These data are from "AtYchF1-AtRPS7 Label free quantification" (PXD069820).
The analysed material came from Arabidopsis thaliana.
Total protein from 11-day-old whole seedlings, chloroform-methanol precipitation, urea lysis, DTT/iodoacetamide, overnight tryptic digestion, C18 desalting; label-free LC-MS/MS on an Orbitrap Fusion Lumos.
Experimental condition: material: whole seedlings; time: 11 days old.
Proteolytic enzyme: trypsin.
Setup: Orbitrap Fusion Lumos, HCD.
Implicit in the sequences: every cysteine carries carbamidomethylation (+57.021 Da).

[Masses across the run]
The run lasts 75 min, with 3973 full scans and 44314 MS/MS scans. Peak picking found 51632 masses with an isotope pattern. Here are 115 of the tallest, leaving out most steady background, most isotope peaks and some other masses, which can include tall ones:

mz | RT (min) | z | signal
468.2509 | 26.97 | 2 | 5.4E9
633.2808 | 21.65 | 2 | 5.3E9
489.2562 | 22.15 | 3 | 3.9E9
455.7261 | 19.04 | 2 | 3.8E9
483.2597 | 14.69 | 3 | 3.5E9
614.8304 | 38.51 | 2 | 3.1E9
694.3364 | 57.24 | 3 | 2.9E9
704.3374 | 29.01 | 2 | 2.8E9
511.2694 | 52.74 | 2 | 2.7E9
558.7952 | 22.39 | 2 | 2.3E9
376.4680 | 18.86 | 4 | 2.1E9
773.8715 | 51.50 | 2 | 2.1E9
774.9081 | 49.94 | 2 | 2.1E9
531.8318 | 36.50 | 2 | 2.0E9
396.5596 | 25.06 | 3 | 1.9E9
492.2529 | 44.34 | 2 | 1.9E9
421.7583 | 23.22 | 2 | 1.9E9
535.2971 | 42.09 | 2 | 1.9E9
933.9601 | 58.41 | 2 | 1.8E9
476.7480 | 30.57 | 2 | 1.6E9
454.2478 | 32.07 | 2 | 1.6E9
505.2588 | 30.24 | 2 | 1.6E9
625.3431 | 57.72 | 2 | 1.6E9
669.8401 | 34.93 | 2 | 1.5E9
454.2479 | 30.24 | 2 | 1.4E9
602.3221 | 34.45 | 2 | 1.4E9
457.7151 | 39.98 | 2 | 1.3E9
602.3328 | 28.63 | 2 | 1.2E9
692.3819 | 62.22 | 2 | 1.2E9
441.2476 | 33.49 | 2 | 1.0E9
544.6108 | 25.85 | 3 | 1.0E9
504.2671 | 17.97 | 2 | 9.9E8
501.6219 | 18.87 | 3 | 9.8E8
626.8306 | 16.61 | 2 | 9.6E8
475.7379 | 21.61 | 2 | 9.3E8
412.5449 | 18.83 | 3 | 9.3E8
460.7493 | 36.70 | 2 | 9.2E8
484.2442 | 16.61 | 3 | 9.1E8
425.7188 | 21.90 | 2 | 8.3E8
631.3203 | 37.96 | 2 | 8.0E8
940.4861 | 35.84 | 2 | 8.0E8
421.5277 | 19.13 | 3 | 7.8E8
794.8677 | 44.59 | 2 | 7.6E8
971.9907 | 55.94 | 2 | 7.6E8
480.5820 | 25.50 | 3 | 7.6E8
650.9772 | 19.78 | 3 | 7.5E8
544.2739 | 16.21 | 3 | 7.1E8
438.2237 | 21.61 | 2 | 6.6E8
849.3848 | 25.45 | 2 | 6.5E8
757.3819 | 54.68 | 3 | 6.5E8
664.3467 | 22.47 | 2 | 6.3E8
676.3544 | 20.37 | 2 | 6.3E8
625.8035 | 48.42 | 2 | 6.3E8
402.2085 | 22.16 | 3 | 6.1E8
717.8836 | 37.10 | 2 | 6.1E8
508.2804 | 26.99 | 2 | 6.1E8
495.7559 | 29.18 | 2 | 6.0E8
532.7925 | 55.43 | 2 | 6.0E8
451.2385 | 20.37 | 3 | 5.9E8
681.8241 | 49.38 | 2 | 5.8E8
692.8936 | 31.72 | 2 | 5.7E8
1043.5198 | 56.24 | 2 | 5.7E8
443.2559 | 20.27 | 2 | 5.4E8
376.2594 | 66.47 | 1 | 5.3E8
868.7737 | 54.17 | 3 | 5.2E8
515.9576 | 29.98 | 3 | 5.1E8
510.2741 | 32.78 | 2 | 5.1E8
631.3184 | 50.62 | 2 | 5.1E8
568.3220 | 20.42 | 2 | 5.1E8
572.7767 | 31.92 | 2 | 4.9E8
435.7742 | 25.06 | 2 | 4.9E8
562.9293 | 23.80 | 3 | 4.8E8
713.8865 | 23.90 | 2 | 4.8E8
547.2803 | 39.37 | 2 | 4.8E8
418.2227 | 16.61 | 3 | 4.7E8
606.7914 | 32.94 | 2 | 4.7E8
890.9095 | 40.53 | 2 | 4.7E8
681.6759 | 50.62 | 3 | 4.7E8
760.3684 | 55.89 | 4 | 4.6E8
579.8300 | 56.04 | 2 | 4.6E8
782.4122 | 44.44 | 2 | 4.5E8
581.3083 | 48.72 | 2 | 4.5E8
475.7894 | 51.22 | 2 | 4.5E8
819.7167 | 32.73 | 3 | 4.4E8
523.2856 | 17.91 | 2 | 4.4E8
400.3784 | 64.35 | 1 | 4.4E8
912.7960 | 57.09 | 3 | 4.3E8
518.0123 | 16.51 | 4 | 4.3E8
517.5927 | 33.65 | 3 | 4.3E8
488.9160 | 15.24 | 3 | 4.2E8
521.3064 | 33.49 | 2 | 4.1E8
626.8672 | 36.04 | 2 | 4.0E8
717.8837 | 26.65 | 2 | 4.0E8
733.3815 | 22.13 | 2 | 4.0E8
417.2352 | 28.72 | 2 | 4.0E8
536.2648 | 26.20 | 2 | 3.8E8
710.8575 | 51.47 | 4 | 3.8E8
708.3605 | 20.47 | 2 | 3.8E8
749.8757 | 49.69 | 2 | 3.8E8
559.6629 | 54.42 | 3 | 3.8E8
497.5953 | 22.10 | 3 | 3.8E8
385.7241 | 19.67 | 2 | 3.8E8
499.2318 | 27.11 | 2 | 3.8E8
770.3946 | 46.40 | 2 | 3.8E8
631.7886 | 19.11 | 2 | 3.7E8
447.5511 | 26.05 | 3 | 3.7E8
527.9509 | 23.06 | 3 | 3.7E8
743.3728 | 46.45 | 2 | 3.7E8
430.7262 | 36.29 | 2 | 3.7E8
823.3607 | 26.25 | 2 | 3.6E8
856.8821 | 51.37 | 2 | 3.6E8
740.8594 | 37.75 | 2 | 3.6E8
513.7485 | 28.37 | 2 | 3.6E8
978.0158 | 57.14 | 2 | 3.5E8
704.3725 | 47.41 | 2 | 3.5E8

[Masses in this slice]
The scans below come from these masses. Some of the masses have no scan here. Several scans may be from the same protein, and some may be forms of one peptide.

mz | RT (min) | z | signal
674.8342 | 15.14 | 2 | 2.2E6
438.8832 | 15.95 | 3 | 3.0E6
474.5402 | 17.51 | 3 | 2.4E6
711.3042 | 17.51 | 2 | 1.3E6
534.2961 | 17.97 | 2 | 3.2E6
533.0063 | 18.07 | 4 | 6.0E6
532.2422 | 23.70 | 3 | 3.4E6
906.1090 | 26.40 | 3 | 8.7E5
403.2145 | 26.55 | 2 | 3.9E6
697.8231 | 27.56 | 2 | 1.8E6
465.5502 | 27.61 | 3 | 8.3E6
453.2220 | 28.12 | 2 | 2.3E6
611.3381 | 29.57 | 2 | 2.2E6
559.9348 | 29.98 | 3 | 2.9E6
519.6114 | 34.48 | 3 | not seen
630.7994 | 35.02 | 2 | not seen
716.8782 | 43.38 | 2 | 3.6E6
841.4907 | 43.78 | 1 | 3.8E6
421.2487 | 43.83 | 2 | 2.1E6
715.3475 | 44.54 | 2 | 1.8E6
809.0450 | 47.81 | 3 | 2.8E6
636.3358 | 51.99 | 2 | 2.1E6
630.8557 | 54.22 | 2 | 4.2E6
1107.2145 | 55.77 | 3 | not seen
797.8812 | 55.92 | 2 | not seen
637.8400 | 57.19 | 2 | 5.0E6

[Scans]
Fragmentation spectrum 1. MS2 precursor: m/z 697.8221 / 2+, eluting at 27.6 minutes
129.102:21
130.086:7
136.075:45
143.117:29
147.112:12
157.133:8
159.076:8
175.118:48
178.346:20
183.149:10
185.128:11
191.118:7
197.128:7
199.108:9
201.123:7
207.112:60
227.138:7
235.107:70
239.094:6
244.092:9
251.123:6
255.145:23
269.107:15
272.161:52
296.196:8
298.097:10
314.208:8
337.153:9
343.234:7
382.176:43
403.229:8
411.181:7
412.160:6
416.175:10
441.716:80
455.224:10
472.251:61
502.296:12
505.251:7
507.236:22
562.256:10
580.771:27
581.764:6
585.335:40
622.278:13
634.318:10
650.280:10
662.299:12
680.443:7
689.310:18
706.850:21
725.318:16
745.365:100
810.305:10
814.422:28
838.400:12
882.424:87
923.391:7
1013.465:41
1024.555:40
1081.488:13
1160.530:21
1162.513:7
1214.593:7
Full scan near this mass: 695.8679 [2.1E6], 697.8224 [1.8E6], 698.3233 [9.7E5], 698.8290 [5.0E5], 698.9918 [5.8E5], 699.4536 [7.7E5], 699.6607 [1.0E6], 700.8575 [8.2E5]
Identified fragments: 175.12 = y1+ +R, 472.25 = y4+ +PAE, 585.34 = y5+ +L, 745.37 = y6+ +C, 882.42 = y7+ +H, 441.72 = y7++, 1013.47 = y8+ +M, 507.24 = y8++, 1160.53 = y9+ +F, 580.77 = y9++, 662.30 = y10++ +Y, 235.11 = b2+ +AY, 382.18 = b3+ +F, 650.28 = b5+ +MH, 810.31 = b6+ +C, 923.39 = b7+ +L, 455.22 = y4-NH3+, 207.11 = a2+, 622.28 = a5+, 689.31 = prec-NH3++, 269.11 = internal MH, 298.10 = internal HC, 411.18 = internal HCL, 416.18 = internal FMH, 136.08 = Imm-Y
Call: AYFMHCLPAER
ID confidence: 0.99

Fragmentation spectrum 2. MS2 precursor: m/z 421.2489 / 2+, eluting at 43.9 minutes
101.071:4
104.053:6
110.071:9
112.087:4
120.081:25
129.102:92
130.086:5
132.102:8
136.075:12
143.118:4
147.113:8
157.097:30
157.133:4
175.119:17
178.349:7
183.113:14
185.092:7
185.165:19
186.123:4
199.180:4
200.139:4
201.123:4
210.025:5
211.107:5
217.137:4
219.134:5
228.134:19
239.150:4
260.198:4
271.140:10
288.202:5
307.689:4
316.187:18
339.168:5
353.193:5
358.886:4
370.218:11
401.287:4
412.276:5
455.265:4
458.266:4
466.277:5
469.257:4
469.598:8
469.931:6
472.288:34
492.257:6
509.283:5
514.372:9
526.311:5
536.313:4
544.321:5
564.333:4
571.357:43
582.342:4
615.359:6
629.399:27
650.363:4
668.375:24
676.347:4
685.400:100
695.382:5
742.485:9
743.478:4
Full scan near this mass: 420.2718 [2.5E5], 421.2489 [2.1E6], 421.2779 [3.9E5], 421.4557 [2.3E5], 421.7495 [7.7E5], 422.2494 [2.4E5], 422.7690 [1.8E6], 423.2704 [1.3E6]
Identified fragments: 175.12 = y1+ +R, 472.29 = y4+ +IPS, 307.69 = y6++ +AA, 228.13 = b2+ +NL, 455.27 = y4-NH3+, 211.11 = b2-NH3+, 650.36 = b7-NH3+, 200.14 = a2+, 112.09 = Imm-R-NH3
Call: NLAAIPSR
ID confidence: 0.90

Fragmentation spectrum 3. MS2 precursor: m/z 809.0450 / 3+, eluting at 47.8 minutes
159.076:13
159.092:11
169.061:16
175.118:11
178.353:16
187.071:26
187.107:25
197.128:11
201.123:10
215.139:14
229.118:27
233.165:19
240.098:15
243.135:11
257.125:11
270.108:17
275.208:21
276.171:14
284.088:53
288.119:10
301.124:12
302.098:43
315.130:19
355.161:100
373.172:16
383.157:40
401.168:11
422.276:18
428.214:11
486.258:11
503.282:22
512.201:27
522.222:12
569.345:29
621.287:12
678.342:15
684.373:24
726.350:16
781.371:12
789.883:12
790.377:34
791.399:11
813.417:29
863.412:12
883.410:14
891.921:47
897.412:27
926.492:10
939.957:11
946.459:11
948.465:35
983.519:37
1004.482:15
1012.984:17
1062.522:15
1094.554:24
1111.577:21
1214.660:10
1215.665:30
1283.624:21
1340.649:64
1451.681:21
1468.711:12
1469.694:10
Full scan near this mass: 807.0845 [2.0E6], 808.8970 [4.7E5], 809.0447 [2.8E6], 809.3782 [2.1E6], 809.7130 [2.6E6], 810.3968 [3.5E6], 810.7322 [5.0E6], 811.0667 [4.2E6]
Identified fragments: 275.21 = y2+ +KK, 422.28 = y3+ +F, 569.35 = y4+ +F, 684.37 = y5+ +D, 813.42 = y6+ +E, 926.49 = y7+ +L, 983.52 = y8+ +G, 1111.58 = y9+ +Q, 1283.62 = y11+ +GD, 1340.65 = y12+ +G, 1468.71 = y13+ +Q, 863.41 = y15++ +EQ, 891.92 = y16++ +G, 948.47 = y17++ +L, 1012.98 = y18++ +E, 1062.52 = y19++ +V, 187.07 = b2+ +EG, 302.10 = b3+ +D, 401.17 = b4+ +V, 1094.55 = y9-NH3+, 1451.68 = y13-NH3+, 726.35 = y13-NH3++, 789.88 = y14-H2O++, 790.38 = y14-NH3++, 883.41 = y16-NH3++, 939.96 = y17-NH3++, 169.06 = b2-H2O+, 284.09 = b3-H2O+, 383.16 = b4-H2O+, 512.20 = b5-H2O+, 159.08 = a2+, 373.17 = a4+, 201.12 = internal VE-CO, 215.14 = internal EL-CO, 229.12 = internal VE, 243.14 = internal EL, 257.13 = internal QQ, 276.17 = internal FK, 315.13 = internal GEQ, 428.21 = internal LGEQ
Call: EGDVELGEQQGGDQGLEDFFKK
ID confidence: 0.99

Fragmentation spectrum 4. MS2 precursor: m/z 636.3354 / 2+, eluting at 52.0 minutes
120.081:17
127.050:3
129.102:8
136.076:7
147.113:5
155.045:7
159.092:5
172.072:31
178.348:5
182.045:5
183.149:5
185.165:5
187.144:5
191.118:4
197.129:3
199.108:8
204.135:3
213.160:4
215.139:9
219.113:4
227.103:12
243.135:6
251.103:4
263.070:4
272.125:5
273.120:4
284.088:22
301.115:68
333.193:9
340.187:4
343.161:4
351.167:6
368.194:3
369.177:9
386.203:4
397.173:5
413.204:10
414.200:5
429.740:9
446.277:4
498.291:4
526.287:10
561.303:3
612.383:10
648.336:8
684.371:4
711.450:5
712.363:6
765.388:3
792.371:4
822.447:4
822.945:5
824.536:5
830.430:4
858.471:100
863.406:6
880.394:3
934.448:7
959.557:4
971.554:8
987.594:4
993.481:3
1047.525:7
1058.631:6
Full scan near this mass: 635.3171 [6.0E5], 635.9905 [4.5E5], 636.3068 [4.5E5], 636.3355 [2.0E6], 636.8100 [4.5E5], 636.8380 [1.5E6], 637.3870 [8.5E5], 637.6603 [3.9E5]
Identified fragments: 147.11 = y1+ +K, 333.19 = y2+ +W, 446.28 = y3+ +L, 561.30 = y4+ +D, 648.34 = y5+ +S, 858.47 = y7+ +PI, 429.74 = y7++, 971.55 = y8+ +I, 172.07 = b2+ +GN, 301.12 = b3+ +E, 414.20 = b4+ +I, 129.10 = y1-H2O+, 155.05 = b2-NH3+, 284.09 = b3-NH3+, 397.17 = b4-NH3+, 273.12 = a3+, 386.20 = a4+, 215.14 = internal EI-CO, 243.14 = internal EI, 340.19 = internal EIP, 413.20 = internal PISD, 526.29 = internal PISDL, 712.36 = internal PISDLW, 159.09 = Imm-W
Call: GNEIPISDLWK
ID confidence: 0.99

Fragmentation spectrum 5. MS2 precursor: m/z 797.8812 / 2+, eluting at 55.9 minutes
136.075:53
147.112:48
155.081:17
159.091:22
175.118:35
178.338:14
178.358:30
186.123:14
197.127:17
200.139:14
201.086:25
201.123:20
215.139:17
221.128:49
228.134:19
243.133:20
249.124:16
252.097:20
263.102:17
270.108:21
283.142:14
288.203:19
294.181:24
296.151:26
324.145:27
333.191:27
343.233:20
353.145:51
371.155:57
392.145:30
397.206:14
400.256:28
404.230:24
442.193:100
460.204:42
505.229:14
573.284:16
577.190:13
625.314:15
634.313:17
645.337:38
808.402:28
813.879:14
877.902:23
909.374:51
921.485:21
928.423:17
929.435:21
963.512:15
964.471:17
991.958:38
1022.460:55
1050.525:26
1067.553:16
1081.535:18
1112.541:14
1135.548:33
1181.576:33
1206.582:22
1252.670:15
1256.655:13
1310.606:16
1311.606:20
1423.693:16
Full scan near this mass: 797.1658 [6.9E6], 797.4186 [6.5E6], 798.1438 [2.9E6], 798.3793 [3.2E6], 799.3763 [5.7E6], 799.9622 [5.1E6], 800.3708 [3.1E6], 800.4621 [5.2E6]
Identified fragments: 147.11 = y1+ +K, 333.19 = y2+ +W, 404.23 = y3+ +A, 634.31 = y5+ +TE, 909.37 = y7+ +CD, 1022.46 = y8+ +I, 1135.55 = y9+ +L, 1206.58 = y10+ +A, 201.09 = b2+ +[Acetyl]-AS, 460.20 = b5+ +STA, 573.28 = b6+ +L, 270.11 = b3-H2O+, 371.16 = b4-H2O+, 442.19 = b5-H2O+, 159.09 = Imm-W
Call: [Acetyl]-ASSTALICDTEAWK
ID confidence: 0.90

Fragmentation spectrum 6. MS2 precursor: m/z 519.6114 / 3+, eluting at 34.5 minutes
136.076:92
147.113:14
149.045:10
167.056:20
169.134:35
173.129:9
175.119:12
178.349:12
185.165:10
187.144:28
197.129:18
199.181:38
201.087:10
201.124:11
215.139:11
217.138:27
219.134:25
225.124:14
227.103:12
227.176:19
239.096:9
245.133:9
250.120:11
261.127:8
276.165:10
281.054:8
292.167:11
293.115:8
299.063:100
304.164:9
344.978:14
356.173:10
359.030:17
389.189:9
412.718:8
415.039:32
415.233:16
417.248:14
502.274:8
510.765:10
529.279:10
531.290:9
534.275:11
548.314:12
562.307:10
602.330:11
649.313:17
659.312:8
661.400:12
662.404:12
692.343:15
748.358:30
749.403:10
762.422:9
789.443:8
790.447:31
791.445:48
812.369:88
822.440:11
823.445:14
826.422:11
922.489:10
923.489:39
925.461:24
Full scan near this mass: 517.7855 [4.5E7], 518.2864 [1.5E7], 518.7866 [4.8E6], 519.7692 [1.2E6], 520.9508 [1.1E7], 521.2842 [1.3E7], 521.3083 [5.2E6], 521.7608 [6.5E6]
Identified fragments: -
Call: unassigned

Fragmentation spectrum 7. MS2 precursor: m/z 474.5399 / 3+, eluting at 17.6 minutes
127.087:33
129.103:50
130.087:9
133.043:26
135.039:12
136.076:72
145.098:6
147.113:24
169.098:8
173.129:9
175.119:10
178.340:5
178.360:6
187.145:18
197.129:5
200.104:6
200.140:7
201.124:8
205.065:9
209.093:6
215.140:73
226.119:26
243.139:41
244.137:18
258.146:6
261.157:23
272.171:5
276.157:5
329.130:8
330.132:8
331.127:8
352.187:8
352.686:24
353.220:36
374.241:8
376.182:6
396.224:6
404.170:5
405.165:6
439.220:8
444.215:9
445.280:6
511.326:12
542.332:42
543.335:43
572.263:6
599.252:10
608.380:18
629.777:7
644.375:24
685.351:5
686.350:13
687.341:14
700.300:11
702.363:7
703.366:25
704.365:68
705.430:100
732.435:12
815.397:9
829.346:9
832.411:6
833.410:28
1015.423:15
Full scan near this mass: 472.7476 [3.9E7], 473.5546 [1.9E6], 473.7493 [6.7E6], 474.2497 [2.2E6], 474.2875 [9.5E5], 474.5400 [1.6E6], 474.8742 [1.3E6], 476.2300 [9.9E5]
Identified fragments: 147.11 = y1+ +K, 276.16 = y2+ +E, 439.22 = y3+ +Y, 599.25 = y4+ +C, 700.30 = y5+ +T, 829.35 = y6+ +E, 1015.42 = y7+ +W, 572.26 = y8++ +K, 629.78 = y9++ +D, 129.10 = y1-H2O+, 130.09 = y1-NH3+, 258.15 = y2-H2O+, 133.04 = Imm-C(cam), 136.08 = Imm-Y
Call: YDKWETCYEK
ID confidence: 0.99

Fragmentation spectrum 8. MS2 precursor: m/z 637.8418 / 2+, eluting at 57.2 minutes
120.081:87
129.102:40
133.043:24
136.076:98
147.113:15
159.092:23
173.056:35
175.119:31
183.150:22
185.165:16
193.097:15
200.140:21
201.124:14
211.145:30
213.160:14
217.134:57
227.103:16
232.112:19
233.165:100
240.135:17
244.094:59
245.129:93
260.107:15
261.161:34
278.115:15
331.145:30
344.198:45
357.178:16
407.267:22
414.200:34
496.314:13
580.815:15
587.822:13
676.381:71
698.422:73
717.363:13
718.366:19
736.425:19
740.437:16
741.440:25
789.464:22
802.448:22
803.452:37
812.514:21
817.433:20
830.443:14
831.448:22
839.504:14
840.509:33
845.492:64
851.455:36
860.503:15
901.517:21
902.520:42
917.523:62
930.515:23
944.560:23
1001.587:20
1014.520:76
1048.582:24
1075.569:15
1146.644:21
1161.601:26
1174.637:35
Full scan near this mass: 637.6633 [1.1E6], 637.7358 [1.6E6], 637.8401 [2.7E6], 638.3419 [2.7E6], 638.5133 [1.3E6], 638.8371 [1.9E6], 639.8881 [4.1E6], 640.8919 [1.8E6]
Identified fragments: 147.11 = y1+ +K, 407.27 = y3+ +FL, 736.43 = y6+ +TDI, 851.46 = y7+ +D, 1014.52 = y8+ +Y, 261.16 = b2+ +LF, 129.10 = y1-H2O+, 233.17 = a2+, 120.08 = Imm-F, 136.08 = Imm-Y
Call: LFYDTDIFLK
ID confidence: 0.80
Other contenders: other, 0.20

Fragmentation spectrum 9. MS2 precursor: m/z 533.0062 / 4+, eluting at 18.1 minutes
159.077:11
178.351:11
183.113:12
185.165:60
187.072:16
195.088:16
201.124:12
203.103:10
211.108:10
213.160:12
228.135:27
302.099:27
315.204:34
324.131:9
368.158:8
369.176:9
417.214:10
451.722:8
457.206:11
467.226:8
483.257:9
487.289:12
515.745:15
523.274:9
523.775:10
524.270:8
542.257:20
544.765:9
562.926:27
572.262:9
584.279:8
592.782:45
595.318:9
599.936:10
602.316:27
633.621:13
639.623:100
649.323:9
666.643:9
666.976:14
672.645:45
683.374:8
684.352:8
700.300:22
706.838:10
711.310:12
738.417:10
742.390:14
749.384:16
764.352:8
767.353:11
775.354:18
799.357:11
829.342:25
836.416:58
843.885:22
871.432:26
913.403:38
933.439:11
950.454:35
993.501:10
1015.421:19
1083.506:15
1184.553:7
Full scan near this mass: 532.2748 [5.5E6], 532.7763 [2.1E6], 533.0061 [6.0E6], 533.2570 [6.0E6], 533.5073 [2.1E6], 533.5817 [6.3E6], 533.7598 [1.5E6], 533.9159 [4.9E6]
Relative to scan 7, this peptide measures about 707.40 Da heavier. Shared peaks include that scan's y5+, y6+, y7+ and y8++.
Identified fragments: 700.30 = y5+, 829.34 = y6+ +E, 1015.42 = y7+ +W, 572.26 = y8++ +K, 711.31 = y10++ +YD, 775.35 = y11++ +K, 843.89 = y12++ +H, 562.93 = y12+++, 639.62 = y14+++ +TE, 672.65 = y15+++ +V, 213.16 = b2+ +LV, 211.11 = y3-H2O++, 185.17 = a2+, 368.16 = internal TEH, 467.23 = internal VTEH
Call: LVTEHKYDKWETCYEK
ID confidence: 0.99
Another precursor seems to contribute: INSFDTAPAK [z=2] - 228.14 = b2+, 315.20 = y3+, 487.29 = y5+, 602.32 = y6+, 749.38 = y7+, 836.42 = y8+, 950.45 = y9+

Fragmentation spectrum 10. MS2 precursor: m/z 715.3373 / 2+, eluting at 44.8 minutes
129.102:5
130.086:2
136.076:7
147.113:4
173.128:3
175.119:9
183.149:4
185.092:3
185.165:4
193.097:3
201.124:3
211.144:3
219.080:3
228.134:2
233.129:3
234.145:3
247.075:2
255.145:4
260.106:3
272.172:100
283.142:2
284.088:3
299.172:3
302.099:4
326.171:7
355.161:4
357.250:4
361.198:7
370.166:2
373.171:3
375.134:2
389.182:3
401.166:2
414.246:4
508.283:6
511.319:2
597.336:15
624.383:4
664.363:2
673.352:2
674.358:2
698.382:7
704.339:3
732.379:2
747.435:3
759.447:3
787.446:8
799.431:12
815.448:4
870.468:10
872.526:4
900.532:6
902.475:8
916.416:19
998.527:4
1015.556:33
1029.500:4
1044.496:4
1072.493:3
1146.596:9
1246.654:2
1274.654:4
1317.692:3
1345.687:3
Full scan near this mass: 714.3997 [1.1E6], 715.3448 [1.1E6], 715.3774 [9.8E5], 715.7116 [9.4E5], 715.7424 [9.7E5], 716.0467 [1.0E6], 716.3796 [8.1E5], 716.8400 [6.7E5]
Identified fragments: 175.12 = y1+ +R, 361.20 = y2+ +W, 704.34 = y5+ +EVD, 916.42 = y7+ +PD, 1029.50 = y8+ +L, 302.10 = b3+ +EGD, 401.17 = b4+ +V, 284.09 = b3-H2O+, 373.17 = a4+
Call: EGDVLPDEVDWR
ID confidence: 0.90
Another precursor seems to contribute: ISGRPLYLDMQATTPIDPR [z=3] - 201.12 = b2+, 272.17 = y2+, 414.25 = b4+, 597.34 = y5+, 624.38 = b6+, 698.38 = y6+, 787.45 = b7+, 799.43 = y7+, 870.47 = y8+, 900.53 = b8+, 998.53 = y9+, 1015.56 = b9+, 1146.60 = b10+, 1274.65 = b11+, 1345.69 = b12+

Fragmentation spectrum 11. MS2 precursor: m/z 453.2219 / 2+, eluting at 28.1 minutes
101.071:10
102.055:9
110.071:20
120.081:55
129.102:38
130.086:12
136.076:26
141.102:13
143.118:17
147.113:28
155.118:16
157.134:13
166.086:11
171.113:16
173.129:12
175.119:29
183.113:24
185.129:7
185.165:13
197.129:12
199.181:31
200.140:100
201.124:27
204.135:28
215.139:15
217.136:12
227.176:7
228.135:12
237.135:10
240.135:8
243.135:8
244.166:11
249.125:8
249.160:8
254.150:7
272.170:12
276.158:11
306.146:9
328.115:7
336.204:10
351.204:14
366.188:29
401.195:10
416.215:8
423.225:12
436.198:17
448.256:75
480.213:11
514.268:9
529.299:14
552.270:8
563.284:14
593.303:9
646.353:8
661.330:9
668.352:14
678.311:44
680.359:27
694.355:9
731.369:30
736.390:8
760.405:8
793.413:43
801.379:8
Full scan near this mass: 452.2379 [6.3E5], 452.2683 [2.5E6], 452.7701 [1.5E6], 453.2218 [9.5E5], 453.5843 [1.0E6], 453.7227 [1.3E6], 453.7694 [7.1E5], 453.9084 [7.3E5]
Identified fragments: 147.11 = y1+ +K, 204.14 = y2+ +G, 351.20 = y3+ +F, 448.26 = y4+ +P, 563.28 = y5+ +D, 678.31 = y6+ +D, 228.14 = b2+ +NI, 129.10 = y1-H2O+, 130.09 = y1-NH3+, 200.14 = a2+, 328.12 = internal DDP, 120.08 = Imm-F
Call: NIDDPFGK
ID confidence: 0.99

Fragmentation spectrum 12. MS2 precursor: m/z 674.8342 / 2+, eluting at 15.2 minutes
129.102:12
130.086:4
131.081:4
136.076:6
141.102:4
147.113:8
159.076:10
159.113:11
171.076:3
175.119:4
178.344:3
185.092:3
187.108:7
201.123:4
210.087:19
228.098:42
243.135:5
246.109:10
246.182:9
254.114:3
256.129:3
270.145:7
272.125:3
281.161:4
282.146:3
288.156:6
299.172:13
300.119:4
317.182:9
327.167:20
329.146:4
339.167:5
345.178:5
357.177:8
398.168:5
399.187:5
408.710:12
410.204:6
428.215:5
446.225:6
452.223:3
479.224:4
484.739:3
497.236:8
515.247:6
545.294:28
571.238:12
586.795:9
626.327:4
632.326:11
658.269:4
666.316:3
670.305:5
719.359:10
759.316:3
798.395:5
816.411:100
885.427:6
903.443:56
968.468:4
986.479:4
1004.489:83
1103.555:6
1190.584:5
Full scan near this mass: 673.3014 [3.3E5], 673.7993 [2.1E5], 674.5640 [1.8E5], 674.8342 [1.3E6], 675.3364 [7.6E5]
Identified fragments: 147.11 = y1+ +K, 246.18 = y2+ +V, 545.29 = y5+ +PSD, 632.33 = y6+ +S, 719.36 = y7+ +S, 816.41 = y8+ +P, 408.71 = y8++, 903.44 = y9+ +S, 452.22 = y9++, 1004.49 = y10+ +T, 1103.56 = y11+ +V, 1190.58 = y12+ +S, 159.08 = b2+ +AS, 246.11 = b3+ +S, 345.18 = b4+ +V, 446.23 = b5+ +T, 129.10 = y1-H2O+, 130.09 = y1-NH3+, 798.40 = y8-H2O+, 885.43 = y9-H2O+, 986.48 = y10-H2O+, 586.80 = y12-H2O++, 228.10 = b3-H2O+, 327.17 = b4-H2O+, 428.22 = b5-H2O+, 515.25 = b6-H2O+, 131.08 = a2+, 317.18 = a4+, 666.32 = prec-NH3++, 159.11 = internal SV-CO, 185.09 = internal SP, 187.11 = internal SV, 201.12 = internal VT, 254.11 = internal SPS-H2O, 270.15 = internal SVT-H2O, 272.13 = internal SPS, 288.16 = internal SVT, 300.12 = internal PSD, 399.19 = internal PSDV, 571.24 = internal PSSPSD
Call: ASSVTSPSSPSDVK
ID confidence: 0.99

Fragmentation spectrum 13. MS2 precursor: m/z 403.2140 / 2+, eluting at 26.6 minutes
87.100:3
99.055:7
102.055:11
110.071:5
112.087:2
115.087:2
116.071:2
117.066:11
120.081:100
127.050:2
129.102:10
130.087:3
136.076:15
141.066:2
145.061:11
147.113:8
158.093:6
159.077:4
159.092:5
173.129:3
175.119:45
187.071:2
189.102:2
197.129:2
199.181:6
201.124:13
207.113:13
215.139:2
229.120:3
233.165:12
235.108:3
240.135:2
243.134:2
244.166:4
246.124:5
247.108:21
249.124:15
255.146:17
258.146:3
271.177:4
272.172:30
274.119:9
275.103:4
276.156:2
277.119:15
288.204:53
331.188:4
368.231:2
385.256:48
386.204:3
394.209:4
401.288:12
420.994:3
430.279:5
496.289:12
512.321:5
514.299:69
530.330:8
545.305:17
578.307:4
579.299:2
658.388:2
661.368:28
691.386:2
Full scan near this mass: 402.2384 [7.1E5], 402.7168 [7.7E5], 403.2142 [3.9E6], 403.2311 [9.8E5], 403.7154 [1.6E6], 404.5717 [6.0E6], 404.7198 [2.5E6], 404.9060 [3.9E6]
Identified fragments: 175.12 = y1+ +R, 272.17 = y2+ +P, 385.26 = y3+ +L, 514.30 = y4+ +E, 661.37 = y5+ +F, 331.19 = y5++, 145.06 = b2+ +GS, 158.09 = y1-NH3+, 255.15 = y2-NH3+, 368.23 = y3-NH3+, 496.29 = y4-H2O+, 127.05 = b2-H2O+, 274.12 = b3-H2O+, 117.07 = a2+, 394.21 = prec-H2O++, 207.11 = internal SF-CO, 215.14 = internal EL-CO, 235.11 = internal SF, 243.13 = internal EL, 249.12 = internal FE-CO, 277.12 = internal FE, 102.06 = Imm-E, 112.09 = Imm-R-NH3, 120.08 = Imm-F
Call: GSFELPR
ID confidence: 0.98

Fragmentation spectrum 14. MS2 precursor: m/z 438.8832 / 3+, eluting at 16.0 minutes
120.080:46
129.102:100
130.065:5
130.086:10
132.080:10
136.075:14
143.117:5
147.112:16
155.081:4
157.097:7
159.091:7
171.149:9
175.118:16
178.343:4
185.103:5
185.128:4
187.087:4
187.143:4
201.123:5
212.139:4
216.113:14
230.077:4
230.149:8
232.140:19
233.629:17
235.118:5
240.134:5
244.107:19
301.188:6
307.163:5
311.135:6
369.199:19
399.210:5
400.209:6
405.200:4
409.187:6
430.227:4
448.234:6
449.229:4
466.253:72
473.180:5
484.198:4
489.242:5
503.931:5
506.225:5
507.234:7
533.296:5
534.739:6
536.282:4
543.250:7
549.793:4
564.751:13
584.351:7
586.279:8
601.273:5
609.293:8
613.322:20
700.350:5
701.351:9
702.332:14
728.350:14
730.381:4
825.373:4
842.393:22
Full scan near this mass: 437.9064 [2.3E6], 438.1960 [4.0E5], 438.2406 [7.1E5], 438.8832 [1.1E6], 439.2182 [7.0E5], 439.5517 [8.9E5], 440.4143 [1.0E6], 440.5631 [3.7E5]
Identified fragments: 175.12 = y1+ +R, 232.14 = y2+ +G, 369.20 = y3+ +H, 185.10 = y3++, 466.25 = y4+ +P, 233.63 = y4++, 613.32 = y5+ +F, 307.16 = y5++, 728.35 = y6+ +D, 842.39 = y7+ +N, 543.25 = y9++ +GW, 405.20 = y10+++ +K, 230.15 = b2+ +TK, 702.33 = b6+, 449.23 = y4-NH3+, 825.37 = y7-NH3+, 506.23 = y8-NH3++, 534.74 = y9-NH3++, 212.14 = b2-H2O+, 216.11 = internal GW-CO, 230.08 = internal ND, 235.12 = internal PH, 244.11 = internal GW, 473.18 = internal GWND, 120.08 = Imm-F, 159.09 = Imm-W
Call: TKGWNDFPHGR
ID confidence: 0.98

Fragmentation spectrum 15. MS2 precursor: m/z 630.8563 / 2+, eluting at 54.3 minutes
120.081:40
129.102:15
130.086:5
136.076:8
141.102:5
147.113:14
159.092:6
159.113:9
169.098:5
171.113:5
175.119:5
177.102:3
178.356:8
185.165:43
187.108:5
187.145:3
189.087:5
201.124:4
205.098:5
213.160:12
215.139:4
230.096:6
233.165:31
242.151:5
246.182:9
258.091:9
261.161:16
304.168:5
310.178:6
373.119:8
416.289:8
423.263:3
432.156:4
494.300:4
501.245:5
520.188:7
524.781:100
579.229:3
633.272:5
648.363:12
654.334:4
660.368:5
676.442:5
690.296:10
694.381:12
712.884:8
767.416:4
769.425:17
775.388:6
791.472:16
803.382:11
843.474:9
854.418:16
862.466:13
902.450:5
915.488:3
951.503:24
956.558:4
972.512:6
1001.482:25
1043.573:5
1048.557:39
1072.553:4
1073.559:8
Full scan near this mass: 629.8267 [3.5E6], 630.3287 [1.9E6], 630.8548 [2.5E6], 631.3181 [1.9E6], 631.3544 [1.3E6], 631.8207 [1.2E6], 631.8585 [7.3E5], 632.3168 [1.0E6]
Identified fragments: 147.11 = y1+ +K, 246.18 = y2+ +V, 416.29 = y4+ +GI, 676.44 = y6+ +FI, 791.47 = y7+ +D, 951.50 = y8+ +C, 1048.56 = y9+ +P, 524.78 = y9++, 213.16 = b2+ +VI, 902.45 = b8+, 129.10 = y1-H2O+, 130.09 = y1-NH3+, 185.17 = a2+, 171.11 = internal IG, 230.10 = internal PC-CO, 233.17 = internal FI-CO, 258.09 = internal PC, 261.16 = internal FI, 373.12 = internal PCD, 520.19 = internal PCDF, 633.27 = internal PCDFI, 690.30 = internal PCDFIG, 120.08 = Imm-F
Call: VIPCDFIGIVK
ID confidence: 0.99

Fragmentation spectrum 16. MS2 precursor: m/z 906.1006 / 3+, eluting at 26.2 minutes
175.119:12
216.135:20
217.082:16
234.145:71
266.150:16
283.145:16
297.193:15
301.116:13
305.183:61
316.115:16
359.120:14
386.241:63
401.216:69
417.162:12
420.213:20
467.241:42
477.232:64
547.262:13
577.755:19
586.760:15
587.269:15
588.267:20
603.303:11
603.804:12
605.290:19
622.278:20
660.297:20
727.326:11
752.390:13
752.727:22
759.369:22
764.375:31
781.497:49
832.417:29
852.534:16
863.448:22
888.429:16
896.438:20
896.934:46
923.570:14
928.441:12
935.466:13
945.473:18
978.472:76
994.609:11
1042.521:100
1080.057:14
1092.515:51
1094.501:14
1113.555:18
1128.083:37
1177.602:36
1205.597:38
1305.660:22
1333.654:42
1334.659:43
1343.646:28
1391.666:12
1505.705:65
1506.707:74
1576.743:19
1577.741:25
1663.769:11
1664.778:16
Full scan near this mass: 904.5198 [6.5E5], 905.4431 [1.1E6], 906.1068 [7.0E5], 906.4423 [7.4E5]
Identified fragments: 175.12 = y1+ +R, 401.22 = y3+ +PE, 660.30 = y6+ +SGD, 759.37 = y7+ +V, 945.47 = y9+ +SV, 1042.52 = y10+ +P, 1113.56 = y11+ +A, 928.44 = b8+
Call: KEGEVQQESSNGESLAPSVVSGDPER via the M+1 peak
ID confidence: 0.85
Other contenders: other, 0.15

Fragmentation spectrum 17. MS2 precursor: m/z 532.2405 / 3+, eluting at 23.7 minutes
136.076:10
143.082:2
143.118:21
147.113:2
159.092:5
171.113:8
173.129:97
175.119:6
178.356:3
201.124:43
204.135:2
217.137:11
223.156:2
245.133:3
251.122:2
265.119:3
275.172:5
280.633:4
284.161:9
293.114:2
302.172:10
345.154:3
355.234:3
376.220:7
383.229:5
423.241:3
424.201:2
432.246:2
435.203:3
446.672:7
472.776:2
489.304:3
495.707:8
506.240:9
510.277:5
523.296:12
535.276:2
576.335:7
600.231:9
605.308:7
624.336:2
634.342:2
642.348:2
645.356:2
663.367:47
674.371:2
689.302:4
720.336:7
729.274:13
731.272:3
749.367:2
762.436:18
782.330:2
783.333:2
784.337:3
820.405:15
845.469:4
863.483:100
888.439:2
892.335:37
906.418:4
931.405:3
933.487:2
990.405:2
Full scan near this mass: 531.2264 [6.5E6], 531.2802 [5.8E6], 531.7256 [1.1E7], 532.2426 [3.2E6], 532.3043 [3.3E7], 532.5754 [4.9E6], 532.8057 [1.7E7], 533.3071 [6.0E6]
Identified fragments: 175.12 = y1+ +R, 435.20 = y3+ +ME, 506.24 = y4+ +A, 605.31 = y5+ +V, 720.34 = y6+ +D, 906.42 = y7+ +W, 280.63 = b5++, 689.30 = b6+ +E, 345.15 = b6++, 990.41 = b8+ +WD, 495.71 = b8++, 223.16 = a2+, 159.09 = Imm-W
Call: HIGHDEWDVAMER
ID confidence: 0.90
Another precursor seems to contribute: TVTVSSLTAGK [z=2] - 147.11 = y1+, 201.12 = b2+, 204.14 = y2+, 275.17 = y3+, 302.17 = b3+, 376.22 = y4+, 489.30 = y5+, 576.34 = y6+, 663.37 = y7+, 762.44 = y8+, 863.48 = y9+

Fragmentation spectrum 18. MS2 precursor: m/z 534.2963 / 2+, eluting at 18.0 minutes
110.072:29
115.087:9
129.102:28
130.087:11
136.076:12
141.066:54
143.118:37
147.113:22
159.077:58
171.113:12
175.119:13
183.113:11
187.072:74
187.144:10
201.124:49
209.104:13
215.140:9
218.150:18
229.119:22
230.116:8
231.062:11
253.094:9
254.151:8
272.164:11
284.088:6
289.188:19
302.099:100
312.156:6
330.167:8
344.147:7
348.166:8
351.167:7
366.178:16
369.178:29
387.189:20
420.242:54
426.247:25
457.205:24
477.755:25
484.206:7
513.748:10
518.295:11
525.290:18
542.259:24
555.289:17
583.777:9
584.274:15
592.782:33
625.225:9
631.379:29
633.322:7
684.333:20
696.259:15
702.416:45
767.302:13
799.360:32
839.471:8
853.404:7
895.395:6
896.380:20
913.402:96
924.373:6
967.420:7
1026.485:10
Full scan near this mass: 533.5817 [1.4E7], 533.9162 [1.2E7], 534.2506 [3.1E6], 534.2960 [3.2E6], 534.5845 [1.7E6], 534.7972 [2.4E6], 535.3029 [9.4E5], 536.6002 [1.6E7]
Identified fragments: 175.12 = y1+ +R, 518.30 = y4+ +ETI, 631.38 = y5+ +L, 702.42 = y6+ +A, 839.47 = y7+ +H, 420.24 = y7++, 477.76 = y8++ +D, 229.12 = b2+ +ID, 366.18 = b3+ +H, 348.17 = b3-H2O+, 201.12 = a2+, 525.29 = prec-H2O++, 110.07 = Imm-H
Call: IDHALETIR
ID confidence: 0.99

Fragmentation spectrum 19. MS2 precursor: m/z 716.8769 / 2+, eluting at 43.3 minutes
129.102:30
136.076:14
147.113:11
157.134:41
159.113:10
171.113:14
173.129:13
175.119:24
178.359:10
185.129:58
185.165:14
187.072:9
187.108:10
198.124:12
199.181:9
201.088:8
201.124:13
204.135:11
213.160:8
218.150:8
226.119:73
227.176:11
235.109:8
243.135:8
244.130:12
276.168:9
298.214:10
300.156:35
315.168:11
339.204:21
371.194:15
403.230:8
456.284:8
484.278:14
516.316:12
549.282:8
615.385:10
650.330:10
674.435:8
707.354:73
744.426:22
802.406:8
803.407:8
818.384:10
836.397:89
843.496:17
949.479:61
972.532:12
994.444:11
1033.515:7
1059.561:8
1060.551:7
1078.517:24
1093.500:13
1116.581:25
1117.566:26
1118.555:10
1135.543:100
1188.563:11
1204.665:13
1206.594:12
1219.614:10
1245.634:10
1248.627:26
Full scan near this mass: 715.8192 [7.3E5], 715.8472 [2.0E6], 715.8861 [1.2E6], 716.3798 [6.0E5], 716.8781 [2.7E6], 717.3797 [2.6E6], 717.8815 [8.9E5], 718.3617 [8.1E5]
Identified fragments: 175.12 = y1+ +R, 276.17 = y2+ +T, 549.28 = y4+ +CI, 650.33 = y5+ +T, 707.35 = y6+ +G, 836.40 = y7+ +E, 949.48 = y8+ +I, 1078.52 = y9+ +E, 1135.54 = y10+ +G, 1248.63 = y11+ +L, 185.13 = b2+ +AL, 298.21 = b3+ +L, 484.28 = b5+ +GE, 818.38 = y7-H2O+, 157.13 = a2+, 456.28 = a5+, 171.11 = internal LG, 187.07 = internal GE, 199.18 = internal LL-CO, 227.18 = internal LL, 243.14 = internal EI, 300.16 = internal LGE
Call: ALLGEIEGTCITR
ID confidence: 0.99

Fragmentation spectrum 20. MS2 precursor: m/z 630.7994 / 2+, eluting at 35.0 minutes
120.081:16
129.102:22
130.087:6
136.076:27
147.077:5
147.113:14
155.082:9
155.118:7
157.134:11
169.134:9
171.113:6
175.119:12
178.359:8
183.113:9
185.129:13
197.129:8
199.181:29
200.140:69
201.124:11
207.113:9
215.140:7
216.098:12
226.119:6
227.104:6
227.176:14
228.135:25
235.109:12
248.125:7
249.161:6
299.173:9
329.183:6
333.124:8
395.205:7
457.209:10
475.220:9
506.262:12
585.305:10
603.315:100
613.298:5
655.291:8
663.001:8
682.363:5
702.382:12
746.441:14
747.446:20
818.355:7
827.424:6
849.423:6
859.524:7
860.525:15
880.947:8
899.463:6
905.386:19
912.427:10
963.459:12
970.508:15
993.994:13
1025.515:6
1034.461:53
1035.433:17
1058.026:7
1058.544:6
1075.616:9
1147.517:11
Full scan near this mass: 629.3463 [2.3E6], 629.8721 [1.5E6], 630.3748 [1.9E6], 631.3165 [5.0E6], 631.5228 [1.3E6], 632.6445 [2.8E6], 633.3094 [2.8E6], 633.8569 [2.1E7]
Identified fragments: 175.12 = y1+ +R, 395.21 = y3+ +GY, 655.29 = y5+ +ME, 818.36 = y6+ +Y, 905.39 = y7+ +S, 1147.52 = y9+ +LE, 227.18 = b2+ +IL, 199.18 = a2+, 136.08 = Imm-Y
Call: ILESYMEGYR
ID confidence: 0.99

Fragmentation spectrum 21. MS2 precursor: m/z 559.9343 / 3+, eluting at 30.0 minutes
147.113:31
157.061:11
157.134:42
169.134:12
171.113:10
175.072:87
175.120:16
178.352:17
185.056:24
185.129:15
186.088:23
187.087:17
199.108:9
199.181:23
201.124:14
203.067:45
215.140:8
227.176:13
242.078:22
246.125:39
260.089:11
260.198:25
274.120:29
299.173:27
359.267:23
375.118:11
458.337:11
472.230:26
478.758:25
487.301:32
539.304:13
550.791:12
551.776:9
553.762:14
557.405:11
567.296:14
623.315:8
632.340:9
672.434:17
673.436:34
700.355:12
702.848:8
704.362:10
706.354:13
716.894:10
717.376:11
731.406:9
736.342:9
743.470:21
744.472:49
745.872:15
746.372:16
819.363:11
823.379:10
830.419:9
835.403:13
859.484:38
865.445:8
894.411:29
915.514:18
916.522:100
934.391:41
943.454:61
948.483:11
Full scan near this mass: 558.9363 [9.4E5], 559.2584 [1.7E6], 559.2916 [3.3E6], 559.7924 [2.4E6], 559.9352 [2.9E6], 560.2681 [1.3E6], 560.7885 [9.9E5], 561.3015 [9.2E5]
Identified fragments: 147.11 = y1+ +K, 487.30 = y4+ +PSR, 943.45 = y8+, 472.23 = y8++, 553.76 = y9++ +Y, 702.85 = y12++ +ANL, 274.12 = b2+ +SW, 246.13 = a2+
Call: SWANLYPEDDPSRK
ID confidence: 0.90

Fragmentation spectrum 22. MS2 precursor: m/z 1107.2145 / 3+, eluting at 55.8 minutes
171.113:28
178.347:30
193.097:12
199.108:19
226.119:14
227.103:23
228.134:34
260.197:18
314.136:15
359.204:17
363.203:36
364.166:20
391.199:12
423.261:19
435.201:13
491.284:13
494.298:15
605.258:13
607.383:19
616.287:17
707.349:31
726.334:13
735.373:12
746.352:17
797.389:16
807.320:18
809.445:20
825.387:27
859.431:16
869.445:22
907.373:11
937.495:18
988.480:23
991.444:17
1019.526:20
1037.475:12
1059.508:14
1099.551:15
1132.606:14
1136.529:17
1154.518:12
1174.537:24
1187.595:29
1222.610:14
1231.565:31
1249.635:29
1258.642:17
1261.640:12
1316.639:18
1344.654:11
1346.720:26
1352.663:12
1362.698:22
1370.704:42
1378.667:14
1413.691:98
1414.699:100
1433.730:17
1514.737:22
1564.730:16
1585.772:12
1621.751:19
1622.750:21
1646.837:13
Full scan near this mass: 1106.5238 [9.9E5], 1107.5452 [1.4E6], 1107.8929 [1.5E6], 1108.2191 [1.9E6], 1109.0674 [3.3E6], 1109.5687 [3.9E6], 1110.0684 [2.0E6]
Identified fragments: 260.20 = y2+ +LK, 423.26 = y3+ +Y, 494.30 = y4+ +A, 607.38 = y5+ +L, 809.45 = y7+ +SD, 937.50 = y8+ +Q, 1187.60 = y10+ +SY, 1316.64 = y11+ +E, 1413.69 = y12+ +P, 707.35 = y12++, 1514.74 = y13+ +T, 1585.77 = y14+ +A, 171.11 = b2+ +VA, 228.13 = b3+ +G, 391.20 = b4+ +Y, 825.39 = b8+, 1037.48 = b10+ +PD, 1136.53 = b11+ +V, 1378.67 = b13+ +IE, 1564.73 = b15+ +AD, 1621.75 = b16+ +G, 869.45 = y16-H2O++, 363.20 = a4+, 199.11 = internal TP, 227.10 = internal PE, 314.14 = internal PES, 435.20 = internal PEAH, 605.26 = internal PESYQ, 1414.70 = y12+ 13C, 1622.75 = b16+ 13C
Call: VAGYPEAHPDVIEADGLATPESYQSDLAYLK
ID confidence: 0.90

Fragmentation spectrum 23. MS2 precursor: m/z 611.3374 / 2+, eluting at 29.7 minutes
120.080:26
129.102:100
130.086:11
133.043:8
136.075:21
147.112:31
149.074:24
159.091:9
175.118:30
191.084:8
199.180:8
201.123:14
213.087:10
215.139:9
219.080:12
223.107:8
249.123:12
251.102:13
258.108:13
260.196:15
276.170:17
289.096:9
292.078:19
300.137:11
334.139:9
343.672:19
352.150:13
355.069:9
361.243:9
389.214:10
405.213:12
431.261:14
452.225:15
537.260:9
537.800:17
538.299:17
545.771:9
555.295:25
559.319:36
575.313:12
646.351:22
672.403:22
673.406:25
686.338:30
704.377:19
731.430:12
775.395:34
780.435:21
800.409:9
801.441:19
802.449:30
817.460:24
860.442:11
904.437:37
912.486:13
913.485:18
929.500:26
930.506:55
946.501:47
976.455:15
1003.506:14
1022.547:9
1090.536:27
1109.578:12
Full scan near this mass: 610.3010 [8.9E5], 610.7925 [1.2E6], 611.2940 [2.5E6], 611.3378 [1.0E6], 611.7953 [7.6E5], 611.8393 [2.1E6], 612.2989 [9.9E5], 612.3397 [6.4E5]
Identified fragments: 147.11 = y1+ +K, 260.20 = y2+ +L, 431.26 = y4+ +GN, 704.38 = y6+ +CI, 817.46 = y7+ +L, 946.50 = y8+ +E, 537.80 = y9++ +K, 276.17 = b2+ +FK, 405.21 = b3+ +E, 129.10 = y1-H2O+, 130.09 = y1-NH3+, 120.08 = Imm-F, 133.04 = Imm-C(cam), 538.30 = y9++ 13C
Call: FKELCIGNLK
ID confidence: 0.50
Other contenders: FKELCLGNLK, 0.50
The I/L forms fit the peaks equally well.
Another precursor seems to contribute: MCQELGLVDR [z=2] - 175.12 = y1+, 292.08 = b2+, 389.21 = y3+, 559.32 = y5+, 672.40 = y6+, 801.44 = y7+, 929.50 = y8+

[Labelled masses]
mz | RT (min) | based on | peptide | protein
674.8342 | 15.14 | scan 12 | ASSVTSPSSPSDVK | OTC
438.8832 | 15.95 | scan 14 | TKGWNDFPHGR | MTHFR1
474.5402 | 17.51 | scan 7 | YDKWETCYEK | Thioredoxin superfamily protein (A0A178WMD6)
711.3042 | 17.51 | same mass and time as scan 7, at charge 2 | YDKWETCYEK | Thioredoxin superfamily protein (A0A178WMD6)
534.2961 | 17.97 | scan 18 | IDHALETIR | MTHFR1 (or a close relative)
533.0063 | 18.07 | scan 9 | LVTEHKYDKWETCYEK | Thioredoxin superfamily protein (A0A178WMD6)
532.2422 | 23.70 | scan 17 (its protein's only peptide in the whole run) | HIGHDEWDVAMER | At3g08610 (rests on one peptide)
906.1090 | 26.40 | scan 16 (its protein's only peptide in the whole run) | KEGEVQQESSNGESLAPSVVSGDPER via the M+1 peak | Tetratricopeptide SHNi-TPR domain-containing protein (A0A654FW96) (rests on one peptide)
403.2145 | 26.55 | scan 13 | GSFELPR | SYP132
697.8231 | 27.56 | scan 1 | AYFMHCLPAER | OTC
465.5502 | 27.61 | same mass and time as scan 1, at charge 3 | AYFMHCLPAER | OTC
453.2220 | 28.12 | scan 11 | NIDDPFGK | RDL2
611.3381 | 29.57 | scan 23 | FKELCIGNLK (I or L uncertain) | MTHFR1 (or a close relative)
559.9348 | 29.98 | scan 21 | SWANLYPEDDPSRK | MTHFR1
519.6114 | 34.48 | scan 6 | unknown | -
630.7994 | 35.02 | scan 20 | ILESYMEGYR | At2g37240
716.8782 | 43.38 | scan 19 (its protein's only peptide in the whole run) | ALLGEIEGTCITR | rpoA (rests on one peptide)
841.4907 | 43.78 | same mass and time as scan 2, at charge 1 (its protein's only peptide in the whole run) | NLAAIPSR | UBP17 (rests on one peptide)
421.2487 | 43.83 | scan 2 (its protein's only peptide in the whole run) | NLAAIPSR | UBP17 (rests on one peptide)
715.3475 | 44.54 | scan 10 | EGDVLPDEVDWR | RDL2 (or a close relative)
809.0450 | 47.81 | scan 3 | EGDVELGEQQGGDQGLEDFFKK | SYP132
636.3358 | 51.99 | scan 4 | GNEIPISDLWK | At2g37240
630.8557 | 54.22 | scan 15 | VIPCDFIGIVK | PGIC
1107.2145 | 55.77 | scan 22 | VAGYPEAHPDVIEADGLATPESYQSDLAYLK | MTHFR1
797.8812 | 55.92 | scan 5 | [Acetyl]-ASSTALICDTEAWK | PGIC
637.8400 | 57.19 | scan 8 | LFYDTDIFLK (uncertain) | MTHFR1 (or a close relative), if the peptide is right

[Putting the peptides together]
- Scans 1 and 12: 2 peptides of Ornithine transcarbamylase, chloroplastic (OTC, O50039). These scans cover residues 54-67 and 328-338 of its 375 residues.
- Scans 3 and 13: 2 peptides of Syntaxin-132 (SYP132, Q8VZU2). These scans cover residues 7-13 and 19-40 of its 304 residues.
- Scans 4 and 20: 2 peptides of Thioredoxin-like protein AAED1, chloroplastic (At2g37240, Q9ZUU2). These scans cover residues 81-91 and 183-192 of its 248 residues.
- Scans 5 and 15: 2 peptides of Glucose-6-phosphate isomerase, cytosolic (PGIC, P34795). These scans cover residues 2-15 and 403-413 of its 560 residues.
- Scans 7 and 9: 2 peptides of Thioredoxin superfamily protein (AXX17_At1g06710, A0A178WMD6). These scans cover residues 140-155 of its 276 residues.
- Scans 10 and 11: 2 peptides of Probable cysteine protease RDL2 (RDL2, Q9LT77). These scans cover residues 126-137 and 330-337 of its 362 residues. 1 of the peptides could also come from a close relative.
- Scans 14, 18, 21, 22 and 23: 5 peptides of Methylenetetrahydrofolate reductase (NADH) 1 (MTHFR1, Q9SE60). These scans cover residues 92-100, 150-180, 343-353, 398-407 and 550-563 of its 592 residues. 2 of the peptides could also come from a close relative. Scan 8 may belong here too.